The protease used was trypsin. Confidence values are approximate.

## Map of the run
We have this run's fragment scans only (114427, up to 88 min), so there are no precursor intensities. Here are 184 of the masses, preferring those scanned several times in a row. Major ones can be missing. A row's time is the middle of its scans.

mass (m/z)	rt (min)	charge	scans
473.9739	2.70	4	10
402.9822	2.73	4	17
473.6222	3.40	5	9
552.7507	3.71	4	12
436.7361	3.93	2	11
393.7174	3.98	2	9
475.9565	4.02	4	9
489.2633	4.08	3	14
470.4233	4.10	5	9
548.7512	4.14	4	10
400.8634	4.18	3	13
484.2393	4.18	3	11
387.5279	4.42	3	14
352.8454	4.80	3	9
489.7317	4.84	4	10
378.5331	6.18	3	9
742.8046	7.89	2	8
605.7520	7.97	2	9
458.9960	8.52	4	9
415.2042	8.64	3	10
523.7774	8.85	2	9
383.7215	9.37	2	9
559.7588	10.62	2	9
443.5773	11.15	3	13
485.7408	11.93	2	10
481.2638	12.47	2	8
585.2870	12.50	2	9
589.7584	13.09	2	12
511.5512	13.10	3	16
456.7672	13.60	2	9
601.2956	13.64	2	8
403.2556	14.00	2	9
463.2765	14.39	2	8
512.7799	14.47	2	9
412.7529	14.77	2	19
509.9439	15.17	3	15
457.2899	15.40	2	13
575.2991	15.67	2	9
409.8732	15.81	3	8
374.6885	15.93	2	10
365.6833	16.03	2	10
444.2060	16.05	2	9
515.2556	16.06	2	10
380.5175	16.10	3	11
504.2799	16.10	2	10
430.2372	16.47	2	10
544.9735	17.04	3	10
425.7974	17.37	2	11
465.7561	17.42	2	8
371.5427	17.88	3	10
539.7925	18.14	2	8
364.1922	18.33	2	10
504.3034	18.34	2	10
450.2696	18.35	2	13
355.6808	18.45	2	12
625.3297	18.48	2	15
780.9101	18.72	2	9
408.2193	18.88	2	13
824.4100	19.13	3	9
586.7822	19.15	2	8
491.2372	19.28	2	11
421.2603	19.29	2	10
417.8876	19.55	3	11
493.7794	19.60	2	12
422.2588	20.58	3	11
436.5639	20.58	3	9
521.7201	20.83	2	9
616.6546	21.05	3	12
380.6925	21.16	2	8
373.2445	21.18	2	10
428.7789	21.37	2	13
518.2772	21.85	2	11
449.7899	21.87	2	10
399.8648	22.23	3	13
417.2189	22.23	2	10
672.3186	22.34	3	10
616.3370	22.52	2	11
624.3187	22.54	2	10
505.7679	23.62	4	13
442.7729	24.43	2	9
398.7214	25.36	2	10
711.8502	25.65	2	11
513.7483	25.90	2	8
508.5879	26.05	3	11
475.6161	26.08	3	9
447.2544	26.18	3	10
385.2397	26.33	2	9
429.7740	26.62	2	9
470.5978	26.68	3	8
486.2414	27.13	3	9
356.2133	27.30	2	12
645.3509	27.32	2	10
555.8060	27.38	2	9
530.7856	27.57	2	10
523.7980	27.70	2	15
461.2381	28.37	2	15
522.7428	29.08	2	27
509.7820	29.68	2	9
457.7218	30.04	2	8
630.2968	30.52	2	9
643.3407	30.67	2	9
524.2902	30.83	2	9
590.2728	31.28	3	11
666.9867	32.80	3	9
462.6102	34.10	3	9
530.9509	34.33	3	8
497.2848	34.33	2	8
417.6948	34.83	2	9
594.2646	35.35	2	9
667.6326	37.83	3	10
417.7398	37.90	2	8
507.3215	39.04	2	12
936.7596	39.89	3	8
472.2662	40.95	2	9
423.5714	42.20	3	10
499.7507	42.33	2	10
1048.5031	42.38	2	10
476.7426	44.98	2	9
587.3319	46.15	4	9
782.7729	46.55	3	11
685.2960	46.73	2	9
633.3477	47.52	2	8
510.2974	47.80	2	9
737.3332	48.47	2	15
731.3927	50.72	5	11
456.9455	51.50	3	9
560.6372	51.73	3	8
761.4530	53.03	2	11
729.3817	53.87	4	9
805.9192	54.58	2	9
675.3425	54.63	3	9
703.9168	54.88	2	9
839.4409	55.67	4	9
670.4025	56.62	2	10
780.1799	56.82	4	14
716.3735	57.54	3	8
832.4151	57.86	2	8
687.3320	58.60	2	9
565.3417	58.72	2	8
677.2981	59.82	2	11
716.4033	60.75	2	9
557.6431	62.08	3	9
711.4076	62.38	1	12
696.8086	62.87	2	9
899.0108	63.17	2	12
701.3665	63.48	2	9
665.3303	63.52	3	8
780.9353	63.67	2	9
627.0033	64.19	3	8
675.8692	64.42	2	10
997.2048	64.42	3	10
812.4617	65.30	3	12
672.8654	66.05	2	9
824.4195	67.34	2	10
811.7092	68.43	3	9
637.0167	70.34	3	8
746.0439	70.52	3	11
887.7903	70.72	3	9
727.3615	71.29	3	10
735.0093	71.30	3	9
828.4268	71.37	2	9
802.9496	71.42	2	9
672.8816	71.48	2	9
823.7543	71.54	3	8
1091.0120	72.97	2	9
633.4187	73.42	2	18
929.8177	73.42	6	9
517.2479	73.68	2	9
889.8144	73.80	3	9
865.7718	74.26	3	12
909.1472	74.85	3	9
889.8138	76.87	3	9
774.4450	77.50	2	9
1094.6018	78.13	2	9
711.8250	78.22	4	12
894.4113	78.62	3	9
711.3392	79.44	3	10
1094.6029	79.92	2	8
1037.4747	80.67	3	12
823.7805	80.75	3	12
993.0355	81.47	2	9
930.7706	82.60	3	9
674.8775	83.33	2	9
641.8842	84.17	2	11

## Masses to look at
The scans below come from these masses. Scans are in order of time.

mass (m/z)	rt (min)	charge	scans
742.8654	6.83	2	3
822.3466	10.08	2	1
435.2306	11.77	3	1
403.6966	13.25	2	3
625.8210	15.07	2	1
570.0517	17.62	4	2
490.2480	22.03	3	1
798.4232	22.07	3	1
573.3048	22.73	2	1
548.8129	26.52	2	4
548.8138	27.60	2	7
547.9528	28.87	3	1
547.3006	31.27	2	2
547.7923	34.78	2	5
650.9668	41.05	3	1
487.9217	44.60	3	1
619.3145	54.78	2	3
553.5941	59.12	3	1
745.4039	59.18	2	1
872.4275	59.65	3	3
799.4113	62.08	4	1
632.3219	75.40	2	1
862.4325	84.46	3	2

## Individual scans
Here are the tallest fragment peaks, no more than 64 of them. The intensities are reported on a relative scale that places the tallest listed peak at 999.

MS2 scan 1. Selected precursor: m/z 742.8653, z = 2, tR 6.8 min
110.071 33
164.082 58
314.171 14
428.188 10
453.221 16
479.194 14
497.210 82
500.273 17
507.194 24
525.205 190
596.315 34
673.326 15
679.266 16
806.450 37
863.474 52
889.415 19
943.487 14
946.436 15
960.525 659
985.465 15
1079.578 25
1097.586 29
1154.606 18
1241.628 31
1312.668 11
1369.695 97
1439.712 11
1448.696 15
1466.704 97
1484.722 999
Peak identities: {"y6": 596.32, "y8 +PI": 806.45, "y9 +G": 863.47, "y10 +P": 960.53, "y11 +H": 1097.59, "y12 +G": 1154.61, "y13 +S": 1241.63, "y14 +A": 1312.67, "y15 +G": 1369.70, "b6": 525.21, "b10": 889.42, "b11 +G": 946.44, "b6-18": 507.19, "a6": 497.21, "parent": 1484.72, "H immonium": 110.07}
Possible identities:
1) DGASGHPGPIGPP[+15.9949]GPR, 65%

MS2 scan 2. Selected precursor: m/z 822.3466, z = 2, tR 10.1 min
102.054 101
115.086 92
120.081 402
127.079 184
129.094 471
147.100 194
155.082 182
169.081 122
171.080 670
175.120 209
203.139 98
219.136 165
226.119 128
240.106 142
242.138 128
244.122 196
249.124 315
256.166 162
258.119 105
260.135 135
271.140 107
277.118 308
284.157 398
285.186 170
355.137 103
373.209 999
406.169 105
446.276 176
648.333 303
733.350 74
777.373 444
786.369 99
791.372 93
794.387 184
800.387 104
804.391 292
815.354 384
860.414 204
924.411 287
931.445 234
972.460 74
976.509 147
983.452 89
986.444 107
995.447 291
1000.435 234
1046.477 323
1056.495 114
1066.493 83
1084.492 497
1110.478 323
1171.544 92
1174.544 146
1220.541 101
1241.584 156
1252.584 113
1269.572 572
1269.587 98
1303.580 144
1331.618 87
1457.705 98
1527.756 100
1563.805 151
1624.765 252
Peak identities: {"y1 +R": 175.12, "y4 +SAL": 446.28, "y6 +SD": 648.33, "y7 +E": 777.37, "y8 +M[+15.9949]": 924.41, "y9 +A": 995.45, "y10 +D": 1110.48, "b2 +FE": 277.12, "y8-64": 860.41, "y9-64": 931.45, "y10-64": 1046.48, "y11-64": 1174.54, "y12-64": 1303.58, "a2": 249.12, "E immonium": 102.05, "F immonium": 120.08}
Possible identities:
1) FEEQDAM[+15.9949]ESDSALR, 99%

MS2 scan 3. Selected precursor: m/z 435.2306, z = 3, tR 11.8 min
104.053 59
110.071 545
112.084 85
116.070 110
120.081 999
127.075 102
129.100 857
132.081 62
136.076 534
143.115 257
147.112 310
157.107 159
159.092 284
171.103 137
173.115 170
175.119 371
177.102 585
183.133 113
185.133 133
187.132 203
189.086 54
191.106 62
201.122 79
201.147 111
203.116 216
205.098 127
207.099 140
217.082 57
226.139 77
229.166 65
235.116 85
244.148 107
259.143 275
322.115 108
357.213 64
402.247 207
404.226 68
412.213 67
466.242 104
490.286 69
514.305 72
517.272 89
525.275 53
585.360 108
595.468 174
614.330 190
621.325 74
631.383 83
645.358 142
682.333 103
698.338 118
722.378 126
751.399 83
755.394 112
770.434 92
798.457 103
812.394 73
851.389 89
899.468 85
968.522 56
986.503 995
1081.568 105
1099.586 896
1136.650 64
Peak identities: {"y1 +R": 175.12, "y3 +NI": 402.25, "y4 +N[+0.9840]": 517.27, "y4^2": 259.14, "y5 +P": 614.33, "y6 +R": 770.43, "y7 +E": 899.47, "y8 +S": 986.50, "y9 +I": 1099.59, "b2 +GF": 205.10, "y1-18": 157.11, "y9-18": 1081.57, "a2": 177.10, "internal SE-28": 189.09, "internal IS": 201.12, "internal SE": 217.08, "F immonium": 120.08}
Possible identities:
1) GFISERPN[+0.9840]NIR, 98%

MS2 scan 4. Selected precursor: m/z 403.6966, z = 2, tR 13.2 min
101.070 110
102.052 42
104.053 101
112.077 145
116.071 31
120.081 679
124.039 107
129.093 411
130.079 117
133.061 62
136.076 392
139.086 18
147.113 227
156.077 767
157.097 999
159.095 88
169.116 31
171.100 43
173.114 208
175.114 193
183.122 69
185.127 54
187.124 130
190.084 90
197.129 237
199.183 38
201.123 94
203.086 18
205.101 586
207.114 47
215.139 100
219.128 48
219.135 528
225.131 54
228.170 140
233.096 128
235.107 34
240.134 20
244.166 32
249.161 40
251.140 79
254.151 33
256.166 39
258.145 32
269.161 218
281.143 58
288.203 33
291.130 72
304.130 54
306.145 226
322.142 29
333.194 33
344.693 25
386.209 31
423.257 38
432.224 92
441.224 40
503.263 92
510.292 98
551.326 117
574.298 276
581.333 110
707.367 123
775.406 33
Peak identities: {"y1 +H": 156.08, "y2 +L": 269.16, "y3 +Y": 432.22, "y4 +A": 503.26, "y5 +A": 574.30, "b2 +TM": 233.10, "b3 +A": 304.13, "a2": 205.10, "internal AAY": 306.15, "M immonium": 104.05, "Y immonium": 136.08}
Possible identities:
1) TMAAYLH, 95%

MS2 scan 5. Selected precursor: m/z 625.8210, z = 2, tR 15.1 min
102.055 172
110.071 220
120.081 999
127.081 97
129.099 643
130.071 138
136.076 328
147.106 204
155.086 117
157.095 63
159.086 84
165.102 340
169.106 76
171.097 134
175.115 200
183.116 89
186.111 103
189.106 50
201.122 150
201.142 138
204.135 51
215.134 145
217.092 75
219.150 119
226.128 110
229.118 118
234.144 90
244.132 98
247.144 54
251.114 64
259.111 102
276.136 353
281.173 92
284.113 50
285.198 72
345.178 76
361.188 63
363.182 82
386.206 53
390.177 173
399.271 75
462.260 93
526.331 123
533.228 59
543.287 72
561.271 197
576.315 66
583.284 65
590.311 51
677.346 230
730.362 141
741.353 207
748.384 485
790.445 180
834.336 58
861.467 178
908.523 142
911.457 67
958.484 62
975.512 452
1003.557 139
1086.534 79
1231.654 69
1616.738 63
Peak identities: {"y2 +SK": 234.14, "y4 +VE": 462.26, "y5 +Q": 590.31, "y6 +S": 677.35, "y7 +A": 748.38, "y8 +I": 861.47, "y9 +N": 975.51, "b2 +FQ": 276.14, "b3 +N": 390.18, "y3-18": 345.18, "y9-17": 958.48, "y10-18^2": 543.29, "b2-17": 259.11, "internal NIAS": 386.21, "E immonium": 102.06, "F immonium": 120.08}
Possible identities:
1) FQNIASQVESK, 99%

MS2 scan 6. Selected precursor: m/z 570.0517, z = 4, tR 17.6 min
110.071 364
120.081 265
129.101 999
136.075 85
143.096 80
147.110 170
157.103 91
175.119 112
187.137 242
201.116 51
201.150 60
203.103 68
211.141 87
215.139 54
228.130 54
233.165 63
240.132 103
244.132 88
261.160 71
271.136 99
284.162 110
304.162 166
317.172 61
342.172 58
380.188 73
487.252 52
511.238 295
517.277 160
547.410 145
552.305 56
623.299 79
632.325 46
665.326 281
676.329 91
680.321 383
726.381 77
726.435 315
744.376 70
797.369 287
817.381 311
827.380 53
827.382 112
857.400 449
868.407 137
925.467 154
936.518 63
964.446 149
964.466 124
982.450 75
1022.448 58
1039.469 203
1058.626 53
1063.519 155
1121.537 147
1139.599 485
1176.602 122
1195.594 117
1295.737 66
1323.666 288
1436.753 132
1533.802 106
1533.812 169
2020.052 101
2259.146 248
Peak identities: {"y1 +K": 147.11, "y7": 623.30, "y8 +G": 680.32, "y9 +H": 817.38, "y10 +F": 964.45, "y11 +V": 1063.52, "y12 +L": 1176.60, "y13 +F": 1323.67, "y14 +L": 1436.75, "y15 +P": 1533.80, "y19": 2020.05, "b14^3": 552.31, "y1-18": 129.10, "y4-17^2": 203.10, "b2-18": 240.13, "b6-18": 726.38, "b8-18": 936.52, "b11-18": 1295.74, "internal KKDD": 487.25, "H immonium": 110.07, "F immonium": 120.08}
Possible identities:
1) EKKDDKPLFLVFHGGSGSSTK, 99%

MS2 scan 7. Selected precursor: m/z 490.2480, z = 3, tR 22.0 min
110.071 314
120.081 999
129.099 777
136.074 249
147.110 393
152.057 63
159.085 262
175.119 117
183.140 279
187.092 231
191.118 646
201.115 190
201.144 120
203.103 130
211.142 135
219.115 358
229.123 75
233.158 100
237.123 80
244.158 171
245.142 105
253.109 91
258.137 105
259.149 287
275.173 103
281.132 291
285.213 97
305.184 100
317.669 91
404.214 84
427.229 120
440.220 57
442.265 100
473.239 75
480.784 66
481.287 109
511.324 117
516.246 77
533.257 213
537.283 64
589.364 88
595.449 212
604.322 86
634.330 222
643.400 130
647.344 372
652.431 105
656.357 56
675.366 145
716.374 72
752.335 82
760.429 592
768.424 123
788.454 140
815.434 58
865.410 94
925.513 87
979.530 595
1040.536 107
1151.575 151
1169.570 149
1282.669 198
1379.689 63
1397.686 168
Peak identities: {"y1 +K": 147.11, "y3 +SA": 305.18, "y6 +EQI": 675.37, "y7 +L": 788.45, "y8 +H": 925.51, "y9 +D": 1040.54, "y10 +E": 1169.57, "y11 +L": 1282.67, "y12 +D": 1397.69, "y10-18": 1151.58, "y12-18": 1379.69, "H immonium": 110.07}
Possible identities:
1) ADLEDHLEQISAK, 99%

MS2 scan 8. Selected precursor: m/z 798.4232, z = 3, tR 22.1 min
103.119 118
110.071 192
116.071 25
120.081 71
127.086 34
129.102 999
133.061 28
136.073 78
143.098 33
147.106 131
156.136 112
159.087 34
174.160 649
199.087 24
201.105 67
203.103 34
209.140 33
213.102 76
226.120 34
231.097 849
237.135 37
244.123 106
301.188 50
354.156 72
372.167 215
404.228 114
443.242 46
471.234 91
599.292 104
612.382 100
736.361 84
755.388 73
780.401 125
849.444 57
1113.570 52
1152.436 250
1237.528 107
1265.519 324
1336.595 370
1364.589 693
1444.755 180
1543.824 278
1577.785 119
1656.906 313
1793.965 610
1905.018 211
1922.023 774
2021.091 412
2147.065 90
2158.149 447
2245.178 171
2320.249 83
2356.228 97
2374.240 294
Peak identities: {"y3 +QTR": 404.23, "y13": 1444.76, "y14 +V": 1543.82, "y15 +L": 1656.91, "y16 +H": 1793.97, "y17 +Q": 1922.02, "y18 +V": 2021.09, "y19 +H": 2158.15, "y20 +S": 2245.18, "b3 +FSH": 372.17, "b4 +V": 471.23, "b5 +Q": 599.29, "b6 +H": 736.36, "b7 +L": 849.44, "y6-17": 755.39, "y10-17": 1113.57, "y17-17": 1905.02, "b3-18": 354.16, "a4": 443.24, "internal HV-28": 209.14, "internal HV": 237.14, "H immonium": 110.07, "F immonium": 120.08}
Possible identities:
1) FSHVQHLVSQVSGTLRPDQTR picked at isotope +1, 99%

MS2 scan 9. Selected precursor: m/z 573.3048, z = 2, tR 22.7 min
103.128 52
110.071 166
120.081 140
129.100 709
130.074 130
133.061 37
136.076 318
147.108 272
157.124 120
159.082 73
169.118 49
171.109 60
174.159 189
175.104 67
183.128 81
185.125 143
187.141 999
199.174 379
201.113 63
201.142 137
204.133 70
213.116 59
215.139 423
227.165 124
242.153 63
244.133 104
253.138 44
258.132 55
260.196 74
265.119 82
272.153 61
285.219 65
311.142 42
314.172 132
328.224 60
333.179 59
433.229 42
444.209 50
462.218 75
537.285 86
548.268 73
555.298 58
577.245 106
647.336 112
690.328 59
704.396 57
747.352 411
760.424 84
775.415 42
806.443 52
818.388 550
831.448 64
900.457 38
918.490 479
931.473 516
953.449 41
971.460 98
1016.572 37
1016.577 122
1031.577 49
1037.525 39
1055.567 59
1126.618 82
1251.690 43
Peak identities: {"y2 +GK": 204.13, "y3 +E": 333.18, "y4 +E": 462.22, "y5 +D": 577.25, "y6 +L": 690.33, "y7 +G": 747.35, "y8 +A": 818.39, "y9 +I": 931.47, "b2 +TI": 215.14, "b3 +I": 328.22, "y4-18": 444.21, "a2": 187.14}
Possible identities:
1) TIIAGLDEEGK, 99%

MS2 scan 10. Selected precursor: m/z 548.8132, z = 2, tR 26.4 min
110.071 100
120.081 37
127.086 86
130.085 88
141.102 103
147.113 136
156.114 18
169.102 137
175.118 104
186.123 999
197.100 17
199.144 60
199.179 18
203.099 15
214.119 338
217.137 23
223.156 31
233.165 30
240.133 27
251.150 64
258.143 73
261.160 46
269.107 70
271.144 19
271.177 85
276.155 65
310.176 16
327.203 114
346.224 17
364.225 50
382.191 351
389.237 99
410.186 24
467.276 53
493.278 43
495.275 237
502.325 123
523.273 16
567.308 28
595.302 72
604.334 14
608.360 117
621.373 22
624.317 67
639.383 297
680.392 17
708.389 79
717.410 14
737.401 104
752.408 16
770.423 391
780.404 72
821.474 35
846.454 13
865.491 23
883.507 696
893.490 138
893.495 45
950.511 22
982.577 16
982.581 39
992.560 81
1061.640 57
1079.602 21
Peak identities: {"y1 +K": 147.11, "y2 +E": 276.16, "y3 +I": 389.24, "y4 +I": 502.33, "y5 +H": 639.38, "y6 +M": 770.42, "y7 +L": 883.51, "y8 +V": 982.58, "b2 +NV": 214.12, "b3 +L": 327.20, "b5 +MH": 595.30, "b6 +I": 708.39, "b7 +I": 821.47, "b8 +E": 950.51, "y1-17": 130.09, "y2-18": 258.14, "y5-18": 621.37, "y6-18": 752.41, "y7-18": 865.49, "b3-17": 310.18, "a2": 186.12, "a5": 567.31, "a6": 680.39, "internal HI-28": 223.16, "internal HI": 251.15, "internal MH": 269.11, "internal LMH": 382.19, "internal HIIE": 493.28, "internal LMHI": 495.28, "H immonium": 110.07}
Possible identities:
1) NVLMHIIEK, 99%

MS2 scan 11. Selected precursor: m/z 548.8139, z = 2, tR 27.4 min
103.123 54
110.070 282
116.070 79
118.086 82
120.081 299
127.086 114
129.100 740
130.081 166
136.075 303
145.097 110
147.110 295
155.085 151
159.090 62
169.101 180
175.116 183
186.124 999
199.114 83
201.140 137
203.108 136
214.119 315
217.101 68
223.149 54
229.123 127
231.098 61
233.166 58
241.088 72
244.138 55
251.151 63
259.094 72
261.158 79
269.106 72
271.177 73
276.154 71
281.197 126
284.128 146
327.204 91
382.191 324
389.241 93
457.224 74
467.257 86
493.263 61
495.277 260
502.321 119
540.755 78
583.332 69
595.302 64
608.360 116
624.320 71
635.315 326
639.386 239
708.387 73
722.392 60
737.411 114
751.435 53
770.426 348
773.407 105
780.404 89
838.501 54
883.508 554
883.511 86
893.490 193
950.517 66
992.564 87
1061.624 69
Same precursor as scan 10. The peaks in common include that scan's b8, y1, y2, y3, y4, y5, y6 and y7.
Peak identities: {"y1 +K": 147.11, "y2 +E": 276.15, "y3 +I": 389.24, "y4 +I": 502.32, "y5 +H": 639.39, "y6 +M": 770.43, "y7 +L": 883.51, "b2 +NV": 214.12, "b3 +L": 327.20, "b5 +MH": 595.30, "b6 +I": 708.39, "b8 +IE": 950.52, "a2": 186.12, "internal LMH": 382.19, "internal LMHI": 495.28, "H immonium": 110.07}
Possible identities:
1) NVLMHIIEK, 99%

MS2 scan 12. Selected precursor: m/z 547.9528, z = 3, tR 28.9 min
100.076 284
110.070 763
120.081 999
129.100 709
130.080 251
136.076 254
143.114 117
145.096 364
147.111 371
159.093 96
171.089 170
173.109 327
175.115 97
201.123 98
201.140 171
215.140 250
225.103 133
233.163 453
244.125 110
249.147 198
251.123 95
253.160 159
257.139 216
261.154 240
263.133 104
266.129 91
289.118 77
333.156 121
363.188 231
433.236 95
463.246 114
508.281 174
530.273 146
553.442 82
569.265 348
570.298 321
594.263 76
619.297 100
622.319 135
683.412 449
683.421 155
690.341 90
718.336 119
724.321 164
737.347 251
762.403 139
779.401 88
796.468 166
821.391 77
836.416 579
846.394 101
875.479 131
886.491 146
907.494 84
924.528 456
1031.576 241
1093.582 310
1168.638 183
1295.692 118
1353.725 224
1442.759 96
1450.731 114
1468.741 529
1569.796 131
Peak identities: {"y1 +K": 147.11, "y4 +QGT": 433.24, "y5 +H": 570.30, "y7 +LI": 796.47, "y8 +Q": 924.53, "y12": 1442.76, "b6": 718.34, "b7 +Q": 846.39, "y8-17": 907.49, "a6": 690.34, "H immonium": 110.07, "F immonium": 120.08}
Possible identities:
1) AQHSFFQLIHQGTK, 35%
2) AQHSFFQLLHQGTK, 35%
The I/L forms fit the peaks equally well.

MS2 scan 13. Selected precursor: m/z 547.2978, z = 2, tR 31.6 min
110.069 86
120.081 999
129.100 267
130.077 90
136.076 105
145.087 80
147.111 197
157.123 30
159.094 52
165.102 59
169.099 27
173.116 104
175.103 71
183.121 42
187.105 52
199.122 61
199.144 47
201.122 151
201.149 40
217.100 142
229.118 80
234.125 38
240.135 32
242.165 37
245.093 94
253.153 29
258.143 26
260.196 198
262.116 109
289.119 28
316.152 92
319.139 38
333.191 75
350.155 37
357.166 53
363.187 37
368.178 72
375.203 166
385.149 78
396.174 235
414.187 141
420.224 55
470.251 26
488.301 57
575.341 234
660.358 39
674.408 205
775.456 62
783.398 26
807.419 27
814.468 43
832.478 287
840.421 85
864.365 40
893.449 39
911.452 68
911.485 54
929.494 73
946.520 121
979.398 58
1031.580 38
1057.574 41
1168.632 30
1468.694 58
Peak identities: {"y1 +K": 147.11, "y2 +L": 260.20, "y4 +ID": 488.30, "y5 +S": 575.34, "y6 +V": 674.41, "y7 +T": 775.46, "y8 +G": 832.48, "y9 +N": 946.52, "b2 +FN": 262.12, "b3 +G": 319.14, "y8-18": 814.47, "y9-17": 929.49, "b2-17": 245.09, "a2": 234.13, "internal TV": 201.12, "internal ID": 229.12, "internal GTV-18": 240.14, "internal GTV": 258.14, "internal SID": 316.15, "F immonium": 120.08}
Possible identities:
1) FNGTVSIDLK, 99%

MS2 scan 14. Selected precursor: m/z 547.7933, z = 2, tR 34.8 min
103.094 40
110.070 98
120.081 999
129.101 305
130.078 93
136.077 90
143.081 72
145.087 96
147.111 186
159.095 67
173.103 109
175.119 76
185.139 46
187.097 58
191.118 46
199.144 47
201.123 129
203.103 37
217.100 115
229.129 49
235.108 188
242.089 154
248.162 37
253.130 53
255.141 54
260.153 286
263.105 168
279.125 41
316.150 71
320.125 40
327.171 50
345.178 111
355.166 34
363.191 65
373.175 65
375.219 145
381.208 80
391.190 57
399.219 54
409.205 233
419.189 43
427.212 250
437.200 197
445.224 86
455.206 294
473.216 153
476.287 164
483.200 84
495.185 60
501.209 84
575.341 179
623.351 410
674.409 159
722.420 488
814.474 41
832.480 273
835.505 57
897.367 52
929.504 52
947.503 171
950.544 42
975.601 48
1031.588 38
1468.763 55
Peak identities: {"y1 +K": 147.11, "y3 +DL": 375.22, "y5 +SI": 575.34, "y6 +V": 674.41, "y8 +GT": 832.48, "y9 +D": 947.50, "b2 +FD": 263.11, "b3 +G": 320.13, "y1-18": 129.10, "y8-18": 814.47, "y9-18": 929.50, "a2": 235.11, "internal SID": 316.15, "internal GTVS": 345.18, "internal DGTV": 373.18, "F immonium": 120.08}
Possible identities:
1) FDGTVSIDLK, 70%
2) FN[+0.9840]GTVSIDLK, 15%
The evidence is split between these peptides.

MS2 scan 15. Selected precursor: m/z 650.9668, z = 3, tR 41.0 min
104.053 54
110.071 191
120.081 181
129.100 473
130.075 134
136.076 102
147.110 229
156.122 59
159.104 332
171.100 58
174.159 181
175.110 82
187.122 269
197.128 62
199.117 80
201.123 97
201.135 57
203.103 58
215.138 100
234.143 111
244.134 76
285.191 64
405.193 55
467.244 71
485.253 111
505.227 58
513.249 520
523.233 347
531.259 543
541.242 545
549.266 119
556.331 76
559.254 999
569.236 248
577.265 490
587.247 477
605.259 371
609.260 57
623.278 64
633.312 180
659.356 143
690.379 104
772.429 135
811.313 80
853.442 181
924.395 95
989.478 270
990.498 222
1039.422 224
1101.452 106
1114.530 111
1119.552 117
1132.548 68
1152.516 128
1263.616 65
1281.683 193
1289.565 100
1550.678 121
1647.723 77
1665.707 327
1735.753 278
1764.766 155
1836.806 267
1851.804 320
Peak identities: {"y1 +K": 147.11, "y2 +S": 234.14, "y5 +DEM": 609.26, "y7 +SD": 811.31, "y8 +L": 924.40, "y9 +D": 1039.42, "y10 +I": 1152.52, "y11 +H": 1289.57, "y14 +NFD": 1665.71, "y15 +V": 1764.77, "y16 +S": 1851.80, "M immonium": 104.05, "H immonium": 110.07, "F immonium": 120.08}
Possible identities:
1) VSVNFDHIDLSDDEMSK, 90%

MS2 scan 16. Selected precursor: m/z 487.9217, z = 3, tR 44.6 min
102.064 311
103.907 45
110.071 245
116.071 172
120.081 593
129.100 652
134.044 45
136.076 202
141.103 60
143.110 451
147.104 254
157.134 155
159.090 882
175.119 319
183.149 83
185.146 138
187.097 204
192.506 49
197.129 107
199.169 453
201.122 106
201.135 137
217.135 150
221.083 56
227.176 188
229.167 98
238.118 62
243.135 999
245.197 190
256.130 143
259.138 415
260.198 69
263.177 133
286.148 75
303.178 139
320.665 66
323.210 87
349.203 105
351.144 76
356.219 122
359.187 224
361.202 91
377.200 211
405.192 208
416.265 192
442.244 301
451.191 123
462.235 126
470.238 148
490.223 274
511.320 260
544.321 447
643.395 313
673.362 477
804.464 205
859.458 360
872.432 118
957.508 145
Peak identities: {"y1 +R": 175.12, "y2 +Q": 303.18, "y3 +I": 416.27, "y4 +Q": 544.32, "y5 +E": 673.36, "b3 +PAS": 256.13, "b5 +YA": 490.22, "y2-17": 286.15, "b3-18": 238.12, "a2": 141.10, "a5": 462.24, "Y immonium": 136.08, "W immonium": 159.09}
Possible identities:
1) PASYAIWEQIQR, 99%

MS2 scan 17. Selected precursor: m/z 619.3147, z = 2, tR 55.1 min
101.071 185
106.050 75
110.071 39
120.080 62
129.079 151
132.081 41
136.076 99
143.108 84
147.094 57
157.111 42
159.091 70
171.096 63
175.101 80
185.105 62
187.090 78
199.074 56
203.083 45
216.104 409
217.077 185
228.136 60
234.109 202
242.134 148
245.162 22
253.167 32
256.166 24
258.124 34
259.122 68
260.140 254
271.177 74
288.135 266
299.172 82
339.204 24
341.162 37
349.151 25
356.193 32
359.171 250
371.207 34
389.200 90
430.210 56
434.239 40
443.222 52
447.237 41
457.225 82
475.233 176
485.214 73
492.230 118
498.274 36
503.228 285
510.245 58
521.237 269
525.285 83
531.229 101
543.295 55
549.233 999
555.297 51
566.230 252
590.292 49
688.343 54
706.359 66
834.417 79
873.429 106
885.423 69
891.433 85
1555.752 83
Peak identities: {"y1 +S": 106.05, "y2 +Q": 234.11, "b2 +TW": 288.14, "b3 +A": 359.17, "b5 +LA": 543.30, "b6 +Y": 706.36, "b8 +AG": 834.42, "b9 +G": 891.43, "y5-18": 443.22, "b3-18": 341.16, "b5-18": 525.29, "b6-18": 688.34, "b9-18": 873.43, "a2": 260.14, "internal GGL": 228.14, "internal ALA": 256.17, "internal GLQ": 299.17, "internal YAGG": 349.15, "internal GGLQ": 356.19, "internal WAL": 371.21, "Q immonium": 101.07, "Y immonium": 136.08, "W immonium": 159.09}
Possible identities:
1) TWALAYAGGLQS, 98%

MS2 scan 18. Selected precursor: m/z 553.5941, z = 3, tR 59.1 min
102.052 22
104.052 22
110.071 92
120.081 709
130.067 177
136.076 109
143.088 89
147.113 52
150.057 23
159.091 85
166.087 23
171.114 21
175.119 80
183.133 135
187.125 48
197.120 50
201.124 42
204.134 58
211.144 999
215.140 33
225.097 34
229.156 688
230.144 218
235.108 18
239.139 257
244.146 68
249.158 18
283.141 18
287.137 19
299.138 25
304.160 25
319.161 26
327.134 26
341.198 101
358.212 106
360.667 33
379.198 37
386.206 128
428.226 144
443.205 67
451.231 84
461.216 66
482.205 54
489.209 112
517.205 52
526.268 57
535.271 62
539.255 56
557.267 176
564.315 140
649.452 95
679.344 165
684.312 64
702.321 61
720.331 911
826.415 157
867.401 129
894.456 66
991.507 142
Peak identities: {"y1 +R": 175.12, "y2 +E": 304.16, "y3 +F": 451.23, "y4 +I": 564.32, "y5 +D": 679.34, "y6 +F": 826.42, "b3 +AQS": 287.14, "y11-18^2": 720.33, "F immonium": 120.08, "W immonium": 159.09}
Possible identities:
1) AQSEWTQFDIFER picked at isotope +2, 98%

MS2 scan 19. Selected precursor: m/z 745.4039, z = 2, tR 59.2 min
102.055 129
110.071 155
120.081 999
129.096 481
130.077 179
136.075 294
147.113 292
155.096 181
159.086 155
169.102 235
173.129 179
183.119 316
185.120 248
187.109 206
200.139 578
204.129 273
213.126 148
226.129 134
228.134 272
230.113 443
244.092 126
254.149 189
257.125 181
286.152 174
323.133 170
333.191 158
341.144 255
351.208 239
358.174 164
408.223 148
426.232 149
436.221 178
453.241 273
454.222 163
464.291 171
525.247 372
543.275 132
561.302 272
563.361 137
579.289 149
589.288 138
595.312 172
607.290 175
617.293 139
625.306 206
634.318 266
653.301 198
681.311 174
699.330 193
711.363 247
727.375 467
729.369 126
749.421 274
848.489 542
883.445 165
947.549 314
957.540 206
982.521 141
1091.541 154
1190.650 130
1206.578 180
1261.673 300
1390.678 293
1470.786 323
Peak identities: {"y1 +K": 147.11, "y3 +FG": 351.21, "y4 +L": 464.29, "y5 +V": 563.36, "y7 +AD": 749.42, "y8 +V": 848.49, "y9 +V": 947.55, "y11 +NE": 1190.65, "y12 +A": 1261.67, "b2 +QV": 228.13, "y2-17": 187.11, "y3-18": 333.19, "a2": 200.14, "E immonium": 102.06, "F immonium": 120.08}
Possible identities:
1) QVANEVVADVLFGK picked at isotope +1, 95%

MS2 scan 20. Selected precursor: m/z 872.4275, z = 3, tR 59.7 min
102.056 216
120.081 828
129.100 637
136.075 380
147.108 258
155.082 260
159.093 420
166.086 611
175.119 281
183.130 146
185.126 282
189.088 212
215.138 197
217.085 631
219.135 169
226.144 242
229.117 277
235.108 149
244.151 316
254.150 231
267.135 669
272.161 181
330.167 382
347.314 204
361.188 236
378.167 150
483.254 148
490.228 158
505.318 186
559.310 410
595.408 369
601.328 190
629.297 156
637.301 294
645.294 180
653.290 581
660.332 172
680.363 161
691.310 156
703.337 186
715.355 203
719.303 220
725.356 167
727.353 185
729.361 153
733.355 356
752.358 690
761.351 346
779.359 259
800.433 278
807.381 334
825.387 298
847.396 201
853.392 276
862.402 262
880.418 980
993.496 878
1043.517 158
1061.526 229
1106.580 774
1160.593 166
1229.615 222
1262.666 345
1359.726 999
Peak identities: {"y1 +R": 175.12, "y3 +GE": 361.19, "y4 +E": 490.23, "y5 +Y": 653.29, "y6 +V": 752.36, "y7 +Q": 880.42, "y8 +I": 993.50, "y9 +L": 1106.58, "y11 +GV": 1262.67, "y12 +P": 1359.73, "y12^2": 680.36, "b2 +SE": 217.09, "b3 +I": 330.17, "y7-18": 862.40, "y19-17^2": 1061.53, "a2": 189.09, "internal PG": 155.08, "internal FS": 235.11, "internal PGV": 254.15, "E immonium": 102.06, "F immonium": 120.08, "Y immonium": 136.08}
Possible identities:
1) SEIFSTYADNQPGVLIQVYEGER, 99%

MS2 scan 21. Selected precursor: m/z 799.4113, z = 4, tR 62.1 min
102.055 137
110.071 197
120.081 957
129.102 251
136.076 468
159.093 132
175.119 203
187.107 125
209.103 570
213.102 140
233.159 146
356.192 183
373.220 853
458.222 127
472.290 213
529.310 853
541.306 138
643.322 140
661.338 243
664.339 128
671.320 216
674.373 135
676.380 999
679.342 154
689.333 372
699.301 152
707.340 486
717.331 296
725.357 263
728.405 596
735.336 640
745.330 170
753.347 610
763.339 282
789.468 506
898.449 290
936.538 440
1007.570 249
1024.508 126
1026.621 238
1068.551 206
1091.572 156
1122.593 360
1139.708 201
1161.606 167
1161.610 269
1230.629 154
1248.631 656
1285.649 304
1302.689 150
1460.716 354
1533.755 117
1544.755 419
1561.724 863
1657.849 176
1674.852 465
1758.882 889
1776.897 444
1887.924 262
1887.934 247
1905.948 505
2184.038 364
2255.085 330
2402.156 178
Peak identities: -
Possible identities: unknown

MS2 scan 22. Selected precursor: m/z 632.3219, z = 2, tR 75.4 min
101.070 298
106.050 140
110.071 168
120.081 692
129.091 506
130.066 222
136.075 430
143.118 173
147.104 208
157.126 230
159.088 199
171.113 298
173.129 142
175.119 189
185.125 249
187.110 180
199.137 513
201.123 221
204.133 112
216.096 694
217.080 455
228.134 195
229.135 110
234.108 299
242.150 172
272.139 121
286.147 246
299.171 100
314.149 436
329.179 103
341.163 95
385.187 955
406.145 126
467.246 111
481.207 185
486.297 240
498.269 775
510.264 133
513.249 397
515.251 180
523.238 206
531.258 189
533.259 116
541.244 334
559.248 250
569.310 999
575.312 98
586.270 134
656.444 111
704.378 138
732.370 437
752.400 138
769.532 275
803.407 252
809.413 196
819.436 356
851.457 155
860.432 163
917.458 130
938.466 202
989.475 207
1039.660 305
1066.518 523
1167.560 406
Compared with scan 17, this peptide measures about 26.01 Da heavier. The peaks in common include that scan's y1 and y2. Shifted by that mass: scan 17's b2 to 314.15, b3 to 385.19, b5 to 569.31, b6 to 732.37, b8 to 860.43.
Peak identities: {"y1 +S": 106.05, "y2 +Q": 234.11, "b2 +[+26.0157]-TW": 314.15, "b3 +A": 385.19, "b4 +L": 498.27, "b5 +A": 569.31, "b6 +Y": 732.37, "b7 +A": 803.41, "b8 +G": 860.43, "b9 +G": 917.46, "y2-18": 216.10, "y2-17": 217.08, "y3-18": 329.18, "y6-17": 515.25, "a6": 704.38, "internal GGL": 228.13, "internal GLQ": 299.17, "Q immonium": 101.07, "Y immonium": 136.08}
Possible identities:
1) [+26.0157]-TWALAYAGGLQS, 90%

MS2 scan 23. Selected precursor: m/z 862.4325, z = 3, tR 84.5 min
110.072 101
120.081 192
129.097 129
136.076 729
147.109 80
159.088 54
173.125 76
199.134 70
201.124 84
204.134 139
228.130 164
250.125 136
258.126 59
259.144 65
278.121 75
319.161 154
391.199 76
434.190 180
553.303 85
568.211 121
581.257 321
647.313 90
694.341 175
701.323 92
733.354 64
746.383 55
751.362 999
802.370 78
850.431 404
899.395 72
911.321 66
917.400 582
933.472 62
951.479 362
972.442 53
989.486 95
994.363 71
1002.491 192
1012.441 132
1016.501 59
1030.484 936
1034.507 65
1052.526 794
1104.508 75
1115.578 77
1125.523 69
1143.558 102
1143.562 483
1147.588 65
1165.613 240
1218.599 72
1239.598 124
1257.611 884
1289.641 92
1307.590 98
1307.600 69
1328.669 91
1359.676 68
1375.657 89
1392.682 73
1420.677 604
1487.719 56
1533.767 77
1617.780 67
Peak identities: {"y2 +GK": 204.13, "y3 +D": 319.16, "y4 +D": 434.19, "y5 +F": 581.26, "y6 +L": 694.34, "y7 +G": 751.36, "y8 +V": 850.43, "y9 +T": 951.48, "y10 +T": 1052.53, "y11 +L": 1165.61, "y12 +Y": 1328.67, "b2 +LS": 201.12, "b6": 701.32, "b7 +T": 802.37, "b8 +D": 917.40, "b9 +I": 1030.48, "b10 +L": 1143.56, "b11 +N": 1257.61, "b12 +Y": 1420.68, "b13 +L": 1533.77, "y7-18": 733.35, "y9-18": 933.47, "y10-18": 1034.51, "b8-18": 899.40, "b11-18": 1239.60, "b14-17": 1617.78, "a9": 1002.49, "a10": 1115.58, "a12": 1392.68, "internal LNY": 391.20, "H immonium": 110.07, "F immonium": 120.08, "Y immonium": 136.08}
Possible identities:
1) LSFTHDTDILNYLTTVGLFDDGK, 99%

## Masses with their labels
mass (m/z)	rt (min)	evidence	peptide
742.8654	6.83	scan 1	DGASGHPGPIGPP[+15.9949]GPR (uncertain)
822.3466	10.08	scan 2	FEEQDAM[+15.9949]ESDSALR
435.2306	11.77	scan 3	GFISERPN[+0.9840]NIR
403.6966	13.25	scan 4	TMAAYLH
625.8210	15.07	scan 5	FQNIASQVESK
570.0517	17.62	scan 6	EKKDDKPLFLVFHGGSGSSTK
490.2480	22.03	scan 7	ADLEDHLEQISAK
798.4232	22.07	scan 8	FSHVQHLVSQVSGTLRPDQTR picked at isotope +1
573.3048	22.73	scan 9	TIIAGLDEEGK
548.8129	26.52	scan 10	NVLMHIIEK
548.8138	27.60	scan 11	NVLMHIIEK
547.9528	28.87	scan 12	AQHSFFQLIHQGTK (only a guess)
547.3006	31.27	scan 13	FNGTVSIDLK
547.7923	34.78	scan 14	FDGTVSIDLK (uncertain)
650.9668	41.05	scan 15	VSVNFDHIDLSDDEMSK
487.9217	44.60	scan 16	PASYAIWEQIQR
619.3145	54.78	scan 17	TWALAYAGGLQS
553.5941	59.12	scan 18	AQSEWTQFDIFER picked at isotope +2
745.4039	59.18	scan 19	QVANEVVADVLFGK picked at isotope +1
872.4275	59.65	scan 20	SEIFSTYADNQPGVLIQVYEGER
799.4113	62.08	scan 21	unassigned
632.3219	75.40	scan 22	[+26.0157]-TWALAYAGGLQS
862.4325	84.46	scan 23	LSFTHDTDILNYLTTVGLFDDGK